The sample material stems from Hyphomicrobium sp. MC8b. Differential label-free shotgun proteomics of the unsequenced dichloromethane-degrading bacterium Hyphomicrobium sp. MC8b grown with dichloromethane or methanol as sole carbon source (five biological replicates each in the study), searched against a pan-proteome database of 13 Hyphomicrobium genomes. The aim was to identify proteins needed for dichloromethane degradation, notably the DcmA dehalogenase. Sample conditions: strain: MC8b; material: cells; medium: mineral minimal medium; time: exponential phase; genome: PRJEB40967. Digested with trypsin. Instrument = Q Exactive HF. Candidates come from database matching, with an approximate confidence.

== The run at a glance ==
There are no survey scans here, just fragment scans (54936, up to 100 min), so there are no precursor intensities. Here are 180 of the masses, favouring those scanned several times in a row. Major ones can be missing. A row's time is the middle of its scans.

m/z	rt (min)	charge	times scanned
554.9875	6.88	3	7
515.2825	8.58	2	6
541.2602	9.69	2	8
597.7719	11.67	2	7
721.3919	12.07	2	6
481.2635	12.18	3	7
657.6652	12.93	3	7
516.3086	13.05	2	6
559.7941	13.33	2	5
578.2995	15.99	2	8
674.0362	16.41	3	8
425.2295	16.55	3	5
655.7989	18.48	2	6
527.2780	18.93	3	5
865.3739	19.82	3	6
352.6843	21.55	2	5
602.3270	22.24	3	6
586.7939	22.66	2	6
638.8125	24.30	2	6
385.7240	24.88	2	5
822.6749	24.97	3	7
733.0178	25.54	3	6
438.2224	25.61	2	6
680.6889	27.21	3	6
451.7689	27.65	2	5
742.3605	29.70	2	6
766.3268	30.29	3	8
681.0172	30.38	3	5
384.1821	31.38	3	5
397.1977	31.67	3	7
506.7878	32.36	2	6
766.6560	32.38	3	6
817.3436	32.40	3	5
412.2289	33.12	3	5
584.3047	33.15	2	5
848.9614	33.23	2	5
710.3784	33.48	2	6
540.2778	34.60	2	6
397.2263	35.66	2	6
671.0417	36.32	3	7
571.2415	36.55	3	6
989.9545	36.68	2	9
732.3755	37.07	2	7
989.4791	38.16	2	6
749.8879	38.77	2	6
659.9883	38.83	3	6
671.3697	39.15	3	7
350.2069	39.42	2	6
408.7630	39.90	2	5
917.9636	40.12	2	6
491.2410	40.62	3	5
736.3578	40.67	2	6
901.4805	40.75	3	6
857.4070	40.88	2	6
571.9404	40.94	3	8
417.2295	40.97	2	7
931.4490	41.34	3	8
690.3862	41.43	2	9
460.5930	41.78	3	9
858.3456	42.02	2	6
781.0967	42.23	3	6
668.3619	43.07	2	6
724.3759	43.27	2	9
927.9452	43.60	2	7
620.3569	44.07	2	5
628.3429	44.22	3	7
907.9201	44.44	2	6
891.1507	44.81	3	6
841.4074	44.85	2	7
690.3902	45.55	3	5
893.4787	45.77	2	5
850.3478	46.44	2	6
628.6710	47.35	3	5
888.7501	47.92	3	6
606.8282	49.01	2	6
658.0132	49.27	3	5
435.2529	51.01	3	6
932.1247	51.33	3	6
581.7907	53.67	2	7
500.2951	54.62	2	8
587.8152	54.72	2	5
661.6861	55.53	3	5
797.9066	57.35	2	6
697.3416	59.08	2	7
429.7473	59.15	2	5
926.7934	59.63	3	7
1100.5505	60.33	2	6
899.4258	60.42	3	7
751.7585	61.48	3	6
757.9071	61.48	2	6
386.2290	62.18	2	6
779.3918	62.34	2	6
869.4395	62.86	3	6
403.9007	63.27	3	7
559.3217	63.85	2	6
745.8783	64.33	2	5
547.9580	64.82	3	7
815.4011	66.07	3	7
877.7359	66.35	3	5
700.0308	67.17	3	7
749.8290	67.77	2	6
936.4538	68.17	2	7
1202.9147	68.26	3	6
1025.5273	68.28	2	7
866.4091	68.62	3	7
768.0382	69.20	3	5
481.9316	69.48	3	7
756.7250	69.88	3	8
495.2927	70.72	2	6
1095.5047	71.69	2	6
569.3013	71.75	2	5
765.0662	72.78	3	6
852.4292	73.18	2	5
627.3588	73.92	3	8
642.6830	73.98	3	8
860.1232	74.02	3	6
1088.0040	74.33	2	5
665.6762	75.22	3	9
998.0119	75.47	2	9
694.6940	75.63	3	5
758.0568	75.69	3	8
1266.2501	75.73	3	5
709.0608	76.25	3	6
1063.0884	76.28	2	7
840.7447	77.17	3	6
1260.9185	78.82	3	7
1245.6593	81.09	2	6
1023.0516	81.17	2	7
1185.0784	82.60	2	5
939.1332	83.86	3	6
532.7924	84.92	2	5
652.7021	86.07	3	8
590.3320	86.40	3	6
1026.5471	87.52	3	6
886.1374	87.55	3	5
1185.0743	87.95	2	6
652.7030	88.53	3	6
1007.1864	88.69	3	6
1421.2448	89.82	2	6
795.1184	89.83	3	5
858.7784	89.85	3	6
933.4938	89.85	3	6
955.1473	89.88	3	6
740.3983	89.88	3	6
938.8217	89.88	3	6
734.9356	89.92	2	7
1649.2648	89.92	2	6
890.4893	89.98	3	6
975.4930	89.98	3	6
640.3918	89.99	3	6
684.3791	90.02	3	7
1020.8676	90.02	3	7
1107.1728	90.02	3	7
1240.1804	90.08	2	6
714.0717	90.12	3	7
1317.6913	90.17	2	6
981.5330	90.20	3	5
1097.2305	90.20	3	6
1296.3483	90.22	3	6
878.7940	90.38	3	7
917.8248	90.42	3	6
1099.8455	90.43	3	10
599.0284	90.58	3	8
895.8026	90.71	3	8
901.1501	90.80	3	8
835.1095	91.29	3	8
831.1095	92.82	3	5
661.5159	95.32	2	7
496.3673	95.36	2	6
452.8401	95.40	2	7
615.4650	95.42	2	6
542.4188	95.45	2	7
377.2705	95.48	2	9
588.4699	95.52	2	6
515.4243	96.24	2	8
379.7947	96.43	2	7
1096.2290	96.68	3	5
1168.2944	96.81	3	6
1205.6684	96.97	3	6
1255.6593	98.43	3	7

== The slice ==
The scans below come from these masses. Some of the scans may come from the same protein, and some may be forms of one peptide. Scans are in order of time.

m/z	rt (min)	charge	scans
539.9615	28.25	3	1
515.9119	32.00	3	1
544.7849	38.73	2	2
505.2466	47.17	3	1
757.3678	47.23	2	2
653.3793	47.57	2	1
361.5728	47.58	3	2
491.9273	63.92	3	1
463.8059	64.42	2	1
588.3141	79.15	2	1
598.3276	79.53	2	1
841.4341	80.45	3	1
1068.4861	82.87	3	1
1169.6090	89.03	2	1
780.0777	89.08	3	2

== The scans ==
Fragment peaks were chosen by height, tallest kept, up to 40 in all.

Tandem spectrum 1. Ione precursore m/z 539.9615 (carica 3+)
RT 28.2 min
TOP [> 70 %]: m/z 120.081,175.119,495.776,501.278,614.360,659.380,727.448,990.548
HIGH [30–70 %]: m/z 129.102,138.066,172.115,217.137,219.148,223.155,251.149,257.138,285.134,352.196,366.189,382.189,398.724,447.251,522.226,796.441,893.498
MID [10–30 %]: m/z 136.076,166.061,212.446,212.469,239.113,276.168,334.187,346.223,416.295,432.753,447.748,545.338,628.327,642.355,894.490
Peak annotations: 120.081 [F immonium] | 175.119 [y1] | 217.137 [a2] | 223.155 [IH-CO internal] | 251.149 [IH internal] | 257.138 [HF-CO internal] | 285.134 [HF internal] | 382.189 [b3] | 398.724 [y6²⁺] | 416.295 [y3] | 447.251 [y7²⁺] | 495.776 [y8²⁺] | 545.338 [y4] | 628.327 [b5] | 642.355 [y5-NH3] | 659.380 [y5] | 796.441 [y6] | 893.498 [y7] | 990.548 [y8]
Best hit: MIHFVPPHNEKIR (confidence 0.99)
From: HpcH/HpaI aldolase (HYPDE_30183, N0BB05, Hyphomicrobium denitrificans)

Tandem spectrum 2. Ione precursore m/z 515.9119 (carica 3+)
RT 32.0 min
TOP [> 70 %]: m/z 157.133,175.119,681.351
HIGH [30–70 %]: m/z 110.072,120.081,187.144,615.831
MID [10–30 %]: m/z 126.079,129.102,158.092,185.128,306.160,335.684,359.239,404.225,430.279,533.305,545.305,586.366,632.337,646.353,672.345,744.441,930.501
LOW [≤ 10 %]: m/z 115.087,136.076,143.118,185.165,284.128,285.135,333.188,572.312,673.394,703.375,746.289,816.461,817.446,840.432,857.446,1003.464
Peak annotations: 110.072 [H immonium] | 158.092 [y1-NH3] | 175.119 [y1] | 333.188 [y3] | 404.225 [y4] | 632.337 [y6] | 703.375 [y7] | 746.289 [b7] | 857.446 [y9]
Best hit: M[Oxidation]HGM[Oxidation]SLGPADLAASR (confidence 0.98)
From: HpcH/HpaI aldolase (HYPDE_30183, N0BB05, Hyphomicrobium denitrificans)
Probably co-isolated: ALMSGRGEASGVAIAR [z=3] - 185.128 [b2] | 359.239 [y3] | 430.279 [y4] | 586.366 [y6] | 744.441 [y8] | 930.501 [y10]

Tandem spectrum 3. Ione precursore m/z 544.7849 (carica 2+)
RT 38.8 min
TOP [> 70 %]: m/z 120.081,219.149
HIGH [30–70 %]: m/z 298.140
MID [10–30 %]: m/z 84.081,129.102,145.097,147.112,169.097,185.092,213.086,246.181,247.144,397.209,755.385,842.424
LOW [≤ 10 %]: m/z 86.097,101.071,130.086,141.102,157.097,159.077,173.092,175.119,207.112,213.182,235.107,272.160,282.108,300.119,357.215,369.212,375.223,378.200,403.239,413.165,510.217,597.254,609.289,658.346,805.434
Peak annotations: 84.081 [K-NH3 immonium] | 120.081 [F immonium] | 129.102 [y1-H2O] | 130.086 [y1-NH3] | 141.102 [PA-CO internal] | 147.112 [y1] | 157.097 [SP-CO internal] | 169.097 [PA internal] | 185.092 [SP internal] | 207.112 [FS-CO internal] | 213.086 [PD internal] | 219.149 [a2] | 235.107 [FS internal] | 246.181 [y2] | 247.144 [b2] | 272.160 [y5²⁺] | 282.108 [SPD-H2O internal] | 298.140 [PAE internal] | 300.119 [SPD internal] | 357.215 [y3-H2O] | 375.223 [y3] | 378.200 [y7²⁺] | 397.209 [PAEV internal] | 413.165 [DPAE internal] | 510.217 [PDPAE internal] | 609.289 [PDPAEV internal] | 658.346 [y6] | 755.385 [y7] | 842.424 [y8]
Best hit: VFSPDPAEVK (confidence 0.99)
From: HpcH/HpaI aldolase (HYPDE_30183, N0BB05, Hyphomicrobium denitrificans)

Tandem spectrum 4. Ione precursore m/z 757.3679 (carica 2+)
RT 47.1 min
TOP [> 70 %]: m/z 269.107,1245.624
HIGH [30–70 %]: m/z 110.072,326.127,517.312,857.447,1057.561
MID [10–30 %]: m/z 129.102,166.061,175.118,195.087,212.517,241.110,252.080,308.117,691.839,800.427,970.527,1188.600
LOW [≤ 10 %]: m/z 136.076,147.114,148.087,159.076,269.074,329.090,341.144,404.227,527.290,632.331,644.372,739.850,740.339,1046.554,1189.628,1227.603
Against scan 2, the neutral mass is about 31.99 Da lighter. The peaks in common include that scan's y1, y4, y6 and y9.
Peak annotations: 110.072 [H immonium] | 159.076 [AS internal] | 175.118 [y1] | 195.087 [HG internal] | 241.110 [a2] | 269.107 [b2] | 308.117 [b3-H2O] | 326.127 [b3] | 341.144 [GPAD internal] | 404.227 [y4] | 517.312 [y5] | 632.331 [y6] | 691.839 [y14²⁺] | 800.427 [y8] | 857.447 [y9] | 970.527 [y10] | 1057.561 [y11] | 1188.600 [y12] | 1227.603 [y13-H2O] | 1245.624 [y13]
Best hit: MHGMSLGPADLAASR (confidence 0.99)
From: HpcH/HpaI aldolase (HYPDE_30183, N0BB05, Hyphomicrobium denitrificans)

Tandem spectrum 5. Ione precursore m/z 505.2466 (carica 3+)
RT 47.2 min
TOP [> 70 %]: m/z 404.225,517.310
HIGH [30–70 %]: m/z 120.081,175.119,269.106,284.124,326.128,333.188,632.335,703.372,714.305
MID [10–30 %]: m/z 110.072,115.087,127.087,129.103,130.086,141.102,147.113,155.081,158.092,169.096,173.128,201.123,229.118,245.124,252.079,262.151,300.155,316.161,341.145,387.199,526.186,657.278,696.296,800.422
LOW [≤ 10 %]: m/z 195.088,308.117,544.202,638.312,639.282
The same neutral mass as scan 4, at another charge and at about the same time. Shared peaks include that scan's b2, b3, y1, y4, y5, y6 and y8.
Peak annotations: 110.072 [H immonium] | 127.087 [GP-CO internal] | 141.102 [PA-CO internal] | 155.081 [GP internal] | 158.092 [y1-NH3] | 169.096 [PA internal] | 173.128 [SL-CO internal] | 175.119 [y1] | 195.088 [HG internal] | 201.123 [SL internal] | 229.118 [DL internal] | 245.124 [y2-NH3] | 262.151 [y2] | 269.106 [b2] | 284.124 [PAD internal] | 300.155 [ADL internal] | 308.117 [b3-H2O] | 316.161 [y3-NH3] | 326.128 [b3] | 333.188 [y3] | 341.145 [GPAD internal] | 387.199 [y4-NH3] | 404.225 [y4] | 517.310 [y5] | 526.186 [b5-H2O] | 544.202 [b5] | 632.335 [y6] | 657.278 [b6] | 696.296 [b7-H2O] | 703.372 [y7] | 714.305 [b7] | 800.422 [y8]
Best hit: MHGMSLGPADLAASR (confidence 0.99)
From: HpcH/HpaI aldolase (HYPDE_30183, N0BB05, Hyphomicrobium denitrificans)

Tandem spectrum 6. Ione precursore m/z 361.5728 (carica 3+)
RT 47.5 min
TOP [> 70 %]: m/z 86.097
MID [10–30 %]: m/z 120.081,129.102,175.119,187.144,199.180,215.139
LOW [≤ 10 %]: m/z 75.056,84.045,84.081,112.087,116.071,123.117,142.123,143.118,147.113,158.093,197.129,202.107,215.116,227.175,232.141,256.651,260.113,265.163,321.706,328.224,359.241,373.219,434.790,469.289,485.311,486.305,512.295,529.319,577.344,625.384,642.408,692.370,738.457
Peak annotations: 86.097 [L/I immonium] | 112.087 [R-NH3 immonium] | 158.093 [y1-NH3] | 175.119 [y1] | 187.144 [a2] | 197.129 [b2-H2O] | 199.180 [LL-CO internal] | 215.139 [b2] | 227.175 [LL internal] | 256.651 [y4-NH3²⁺] | 265.163 [y4²⁺] | 321.706 [y5²⁺] | 328.224 [b3] | 434.790 [y7²⁺] | 485.311 [y8²⁺] | 512.295 [y4-NH3] | 529.319 [y4] | 625.384 [y5-NH3] | 642.408 [y5] | 738.457 [y6-NH3]
Best hit: ITLLLPTRR (confidence 0.99)
From: ATP-dependent helicase/nuclease subunit B (SAMN04488557_0399, A0A1I7MV37, Hyphomicrobium facile)

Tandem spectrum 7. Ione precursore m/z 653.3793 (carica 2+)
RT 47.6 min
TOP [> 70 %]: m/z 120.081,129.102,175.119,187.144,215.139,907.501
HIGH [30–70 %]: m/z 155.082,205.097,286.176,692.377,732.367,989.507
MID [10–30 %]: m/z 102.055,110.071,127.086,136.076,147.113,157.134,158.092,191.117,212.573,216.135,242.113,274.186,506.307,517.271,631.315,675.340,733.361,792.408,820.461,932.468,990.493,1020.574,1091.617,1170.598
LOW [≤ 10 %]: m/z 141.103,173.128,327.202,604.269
Peak annotations: 120.081 [F immonium] | 158.092 [y1-NH3] | 175.119 [y1] | 187.144 [a2] | 215.139 [b2] | 286.176 [b3] | 1020.574 [y9] | 1091.617 [y10]
Best hit: TLAFAKDLISAR (confidence 0.25)
From: Hypoxanthine phosphoribosyltransferase (SAMN04488557_2745, A0A1I7NQ66, Hyphomicrobium facile), if the peptide is right

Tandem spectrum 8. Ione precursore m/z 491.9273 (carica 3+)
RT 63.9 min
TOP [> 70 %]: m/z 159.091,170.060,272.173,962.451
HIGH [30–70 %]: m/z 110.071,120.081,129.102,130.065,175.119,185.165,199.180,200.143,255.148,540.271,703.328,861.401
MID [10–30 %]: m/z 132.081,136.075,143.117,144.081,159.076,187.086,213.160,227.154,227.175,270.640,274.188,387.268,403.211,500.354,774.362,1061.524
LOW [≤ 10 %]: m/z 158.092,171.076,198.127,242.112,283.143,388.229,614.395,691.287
Peak annotations: 110.071 [H immonium] | 136.075 [Y immonium] | 158.092 [y1-NH3] | 159.076 [SA internal] | 159.091 [W immonium] | 175.119 [y1] | 185.165 [LV-CO internal] | 199.180 [LL-CO internal] | 213.160 [LV internal] | 227.175 [LL internal] | 255.148 [y2-NH3] | 270.640 [y4²⁺] | 272.173 [y2] | 403.211 [y3] | 540.271 [y4] | 703.328 [y5] | 774.362 [y6] | 861.401 [y7] | 962.451 [y8] | 1061.524 [y9]
Best hit: WLLVTSAYHMPR (confidence 0.99)
From: DUF218 domain-containing protein (HYPDE_24683, N0B7W6, Hyphomicrobium denitrificans)

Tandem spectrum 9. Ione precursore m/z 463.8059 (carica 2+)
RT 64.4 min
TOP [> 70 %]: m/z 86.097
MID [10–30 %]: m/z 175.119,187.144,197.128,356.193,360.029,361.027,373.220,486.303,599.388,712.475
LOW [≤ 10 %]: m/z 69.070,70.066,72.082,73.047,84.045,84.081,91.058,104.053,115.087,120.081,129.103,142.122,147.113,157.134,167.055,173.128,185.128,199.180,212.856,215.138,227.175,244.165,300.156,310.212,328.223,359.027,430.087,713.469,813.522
Relative to scan 6, the neutral mass is about 156.10 Da lighter. The peaks in common include scan 6's b2, b3 and y1. Shifted by that mass: that scan's y4 to 373.220 (y3 here), y5 to 486.303 (y4 here).
Peak annotations: 70.066 [P immonium] | 86.097 [L/I immonium] | 175.119 [y1] | 187.144 [a2] | 197.128 [b2-H2O] | 199.180 [LL-CO internal] | 215.138 [b2] | 227.175 [LL internal] | 310.212 [b3-H2O] | 328.223 [b3] | 356.193 [y3-NH3] | 373.220 [y3] | 486.303 [y4] | 599.388 [y5] | 712.475 [y6] | 813.522 [y7]
Best hit: ITLLLPTR (confidence 0.99)
From: ATP-dependent helicase/nuclease subunit B (SAMN04488557_0399, A0A1I7MV37, Hyphomicrobium facile)

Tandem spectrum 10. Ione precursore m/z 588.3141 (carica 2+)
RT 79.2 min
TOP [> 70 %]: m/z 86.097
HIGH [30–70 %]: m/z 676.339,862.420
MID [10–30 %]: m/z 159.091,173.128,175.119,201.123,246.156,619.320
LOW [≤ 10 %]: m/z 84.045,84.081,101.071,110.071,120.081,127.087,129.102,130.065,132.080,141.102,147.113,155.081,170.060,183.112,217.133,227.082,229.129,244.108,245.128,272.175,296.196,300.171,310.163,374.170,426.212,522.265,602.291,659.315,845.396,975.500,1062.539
Peak annotations: 84.045 [E-H2O immonium] | 86.097 [L/I immonium] | 120.081 [F immonium] | 127.087 [GP-CO internal] | 155.081 [GP internal] | 159.091 [W immonium] | 173.128 [a2] | 175.119 [y1] | 183.112 [b2-H2O] | 201.123 [b2] | 217.133 [PF-CO internal] | 229.129 [y2-NH3] | 244.108 [WG internal] | 245.128 [PF internal] | 246.156 [y2] | 272.175 [IW-CO internal] | 296.196 [b3-H2O] | 300.171 [IW internal] | 310.163 [y5²⁺] | 374.170 [PFE internal] | 522.265 [y4] | 602.291 [y5-NH3] | 619.320 [y5] | 659.315 [y6-NH3] | 676.339 [y6] | 845.396 [y7-NH3] | 862.420 [y7] | 975.500 [y8] | 1062.539 [y9]
Best hit: ISIWGPFEAR (confidence 0.99)
From: ATP-dependent helicase/nuclease subunit B (SAMN04488557_0399, A0A1I7MV37, Hyphomicrobium facile)

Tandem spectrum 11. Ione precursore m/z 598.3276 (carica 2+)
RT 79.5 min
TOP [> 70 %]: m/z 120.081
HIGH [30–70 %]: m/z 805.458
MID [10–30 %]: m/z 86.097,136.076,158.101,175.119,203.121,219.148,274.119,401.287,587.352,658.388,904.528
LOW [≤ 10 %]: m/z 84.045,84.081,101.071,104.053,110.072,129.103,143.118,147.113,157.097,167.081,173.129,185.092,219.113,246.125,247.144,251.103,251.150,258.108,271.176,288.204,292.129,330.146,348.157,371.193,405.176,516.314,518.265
Peak annotations: 86.097 [L/I immonium] | 120.081 [F immonium] | 175.119 [y1] | 219.113 [FA internal] | 219.148 [FV-CO internal] | 247.144 [FV internal] | 258.108 [AAD internal] | 271.176 [y2-NH3] | 274.119 [b3-H2O] | 288.204 [y2] | 292.129 [b3] | 371.193 [AADL internal] | 401.287 [y3] | 405.176 [FAAD internal] | 516.314 [y4] | 587.352 [y5] | 658.388 [y6] | 805.458 [y7] | 904.528 [y8]
Best hit: GSFVFAADLLR (confidence 0.99)
From: Hypoxanthine phosphoribosyltransferase (SAMN04488557_2745, A0A1I7NQ66, Hyphomicrobium facile)

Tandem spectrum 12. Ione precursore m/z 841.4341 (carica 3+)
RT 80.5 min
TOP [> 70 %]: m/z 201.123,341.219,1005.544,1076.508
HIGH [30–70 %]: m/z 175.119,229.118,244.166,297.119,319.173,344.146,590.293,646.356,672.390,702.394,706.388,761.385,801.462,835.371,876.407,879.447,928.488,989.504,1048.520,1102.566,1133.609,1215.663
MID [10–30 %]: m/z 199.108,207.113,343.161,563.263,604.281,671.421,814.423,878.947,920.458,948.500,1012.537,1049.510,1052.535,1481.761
Peak annotations: 175.119 [y1] | 201.123 [a2] | 229.118 [b2] | 319.173 [y3] | 343.161 [DVQ internal] | 344.146 [b3] | 604.281 [b10²⁺] | 646.356 [y6] | 761.385 [y7] | 876.407 [y8] | 989.504 [y9] | 1102.566 [y10] | 1215.663 [y11]
Best hit: DLDLDVQN[Deamidated]RHVILIDDVLDSGR isolated at M+1 (confidence 0.70); else DLDLDVQ[Deamidated]NRHVILIDDVLDSGR isolated at M+1 (confidence 0.15)
From: Hypoxanthine phosphoribosyltransferase (SAMN04488557_2745, A0A1I7NQ66, Hyphomicrobium facile)

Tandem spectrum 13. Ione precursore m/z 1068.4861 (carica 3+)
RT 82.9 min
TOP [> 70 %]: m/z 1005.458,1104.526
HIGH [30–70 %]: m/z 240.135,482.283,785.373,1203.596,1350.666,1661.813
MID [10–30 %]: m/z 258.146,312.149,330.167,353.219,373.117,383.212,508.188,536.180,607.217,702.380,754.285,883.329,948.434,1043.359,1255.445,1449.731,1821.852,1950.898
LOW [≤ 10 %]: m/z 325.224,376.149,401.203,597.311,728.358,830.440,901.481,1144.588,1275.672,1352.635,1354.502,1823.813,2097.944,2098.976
Peak annotations: 240.135 [b3-H2O] | 258.146 [b3] | 330.167 [SIE internal] | 353.219 [b4-H2O] | 373.117 [C[Carbamidomethyl]PN[Deamidated] internal] | 376.149 [PDY internal] | 383.212 [y3] | 482.283 [y4] | 508.188 [C[Carbamidomethyl]AFE internal] | 536.180 [PDYC[Carbamidomethyl] internal] | 597.311 [y5] | 607.217 [PDYC[Carbamidomethyl]A internal] | 728.358 [y6] | 754.285 [PDYC[Carbamidomethyl]AF internal] | 785.373 [y7] | 948.434 [y8] | 1005.458 [y9] | 1104.526 [y10] | 1203.596 [y11] | 1350.666 [y12] | 1449.731 [y13] | 1661.813 [y15] | 1821.852 [y16] | 1950.898 [y17] | 2097.944 [y18]
Best hit: AVSIEPDYC[Carbamidomethyl]AFEC[Carbamidomethyl]PN[Deamidated]VFVVGYGMDVAHR (confidence 0.95)
From: Hypoxanthine phosphoribosyltransferase (SAMN04488557_2745, A0A1I7NQ66, Hyphomicrobium facile)

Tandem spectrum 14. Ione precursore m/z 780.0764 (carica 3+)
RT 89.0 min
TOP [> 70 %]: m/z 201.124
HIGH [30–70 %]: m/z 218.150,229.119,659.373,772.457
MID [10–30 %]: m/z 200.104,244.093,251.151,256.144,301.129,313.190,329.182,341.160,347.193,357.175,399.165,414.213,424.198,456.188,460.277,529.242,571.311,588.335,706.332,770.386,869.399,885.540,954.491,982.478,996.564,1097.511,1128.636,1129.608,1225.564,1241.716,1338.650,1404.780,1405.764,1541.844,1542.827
Peak annotations: 200.104 [AQ internal] | 201.124 [a2] | 218.150 [y2] | 229.119 [b2] | 244.093 [DQ internal] | 251.151 [IH internal] | 301.129 [HY internal] | 313.190 [LAQ internal] | 329.182 [y3-H2O] | 341.160 [GPW internal] | 347.193 [y3] | 357.175 [LDQ internal] | 399.165 [PWD internal] | 414.213 [IHY internal] | 456.188 [GPWD internal] | 460.277 [y4] | 529.242 [DIHY internal] | 571.311 [y5-NH3] | 588.335 [y5] | 659.373 [y6] | 772.457 [y7] | 885.540 [y8] | 996.564 [y9-NH3] | 1097.511 [b9] | 1128.636 [y10] | 1241.716 [y11] | 1404.780 [y12] | 1541.844 [y13]
Best hit: VEGPWDIHYLDQLLAQLEAK (confidence 0.99)
From: HpcH/HpaI aldolase (HYPDE_30183, N0BB05, Hyphomicrobium denitrificans)

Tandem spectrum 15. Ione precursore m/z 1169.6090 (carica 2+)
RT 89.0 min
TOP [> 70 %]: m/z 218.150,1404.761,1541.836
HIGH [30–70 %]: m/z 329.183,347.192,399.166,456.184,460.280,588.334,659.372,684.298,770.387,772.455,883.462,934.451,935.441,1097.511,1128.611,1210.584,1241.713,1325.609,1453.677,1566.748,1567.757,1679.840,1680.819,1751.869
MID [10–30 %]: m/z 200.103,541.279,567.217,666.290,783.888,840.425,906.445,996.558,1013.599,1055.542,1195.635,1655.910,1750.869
Same neutral mass as scan 14, at another charge and at about the same time. The peaks in common include that scan's y4, y5, y6, y7, y10, y11, y12 and y13.
Peak annotations: 200.103 [AQ internal] | 218.150 [y2] | 329.183 [y3-H2O] | 347.192 [y3] | 399.166 [PWD internal] | 456.184 [GPWD internal] | 460.280 [y4] | 588.334 [y5] | 659.372 [y6] | 666.290 [b6-H2O] | 684.298 [b6] | 772.455 [y7] | 783.888 [b13²⁺] | 840.425 [b14²⁺] | 906.445 [a8] | 934.451 [b8] | 996.558 [y9-NH3] | 1013.599 [y9] | 1055.542 [y18²⁺] | 1097.511 [b9] | 1128.611 [y10] | 1210.584 [b10] | 1241.713 [y11] | 1325.609 [b11] | 1404.761 [y12] | 1453.677 [b12] | 1541.836 [y13] | 1566.748 [b13] | 1567.757 [b13 13C] | 1679.840 [b14] | 1750.869 [b15] | 1751.869 [b15 13C]
Best hit: VEGPWDIHYLDQLLAQLEAK (confidence 0.99)
From: HpcH/HpaI aldolase (HYPDE_30183, N0BB05, Hyphomicrobium denitrificans)

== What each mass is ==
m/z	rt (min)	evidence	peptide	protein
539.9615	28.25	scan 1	MIHFVPPHNEKIR	HpcH/HpaI aldolase (N0BB05)
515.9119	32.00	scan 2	M[Oxidation]HGM[Oxidation]SLGPADLAASR	HpcH/HpaI aldolase (N0BB05)
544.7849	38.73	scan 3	VFSPDPAEVK	HpcH/HpaI aldolase (N0BB05)
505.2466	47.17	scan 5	MHGMSLGPADLAASR	HpcH/HpaI aldolase (N0BB05)
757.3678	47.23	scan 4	MHGMSLGPADLAASR	HpcH/HpaI aldolase (N0BB05)
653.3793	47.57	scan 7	TLAFAKDLISAR (only a guess)	Hypoxanthine phosphoribosyltransferase (A0A1I7NQ66), if the peptide is right
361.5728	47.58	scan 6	ITLLLPTRR	ATP-dependent helicase/nuclease subunit B (A0A1I7MV37)
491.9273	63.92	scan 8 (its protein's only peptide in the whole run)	WLLVTSAYHMPR	DUF218 domain-containing protein (N0B7W6) (rests on one peptide)
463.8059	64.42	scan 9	ITLLLPTR	ATP-dependent helicase/nuclease subunit B (A0A1I7MV37)
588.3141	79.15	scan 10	ISIWGPFEAR	ATP-dependent helicase/nuclease subunit B (A0A1I7MV37)
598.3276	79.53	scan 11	GSFVFAADLLR	Hypoxanthine phosphoribosyltransferase (A0A1I7NQ66)
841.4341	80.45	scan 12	DLDLDVQN[Deamidated]RHVILIDDVLDSGR isolated at M+1 (uncertain)	Hypoxanthine phosphoribosyltransferase (A0A1I7NQ66)
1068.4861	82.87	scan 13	AVSIEPDYC[Carbamidomethyl]AFEC[Carbamidomethyl]PN[Deamidated]VFVVGYGMDVAHR	Hypoxanthine phosphoribosyltransferase (A0A1I7NQ66)
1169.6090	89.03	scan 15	VEGPWDIHYLDQLLAQLEAK	HpcH/HpaI aldolase (N0BB05)
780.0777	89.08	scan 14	VEGPWDIHYLDQLLAQLEAK	HpcH/HpaI aldolase (N0BB05)

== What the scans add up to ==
- Scans 1, 2, 3, 4, 5, 14 and 15: 4 peptides of HpcH/HpaI aldolase (HYPDE_30183, N0BB05, Hyphomicrobium denitrificans). These scans cover residues 32-44, 126-145, 177-191 and 288-297 of its 352 residues.
- Scans 6, 9 and 10: 3 peptides of ATP-dependent helicase/nuclease subunit B (SAMN04488557_0399, A0A1I7MV37, Hyphomicrobium facile). These scans cover residues 43-51 and 626-635 of its 1043 residues.
- Scans 11, 12 and 13: 3 peptides of Hypoxanthine phosphoribosyltransferase (SAMN04488557_2745, A0A1I7NQ66, Hyphomicrobium facile). These scans cover residues 46-56, 90-111 and 141-168 of its 180 residues. Scan 7 may belong here too.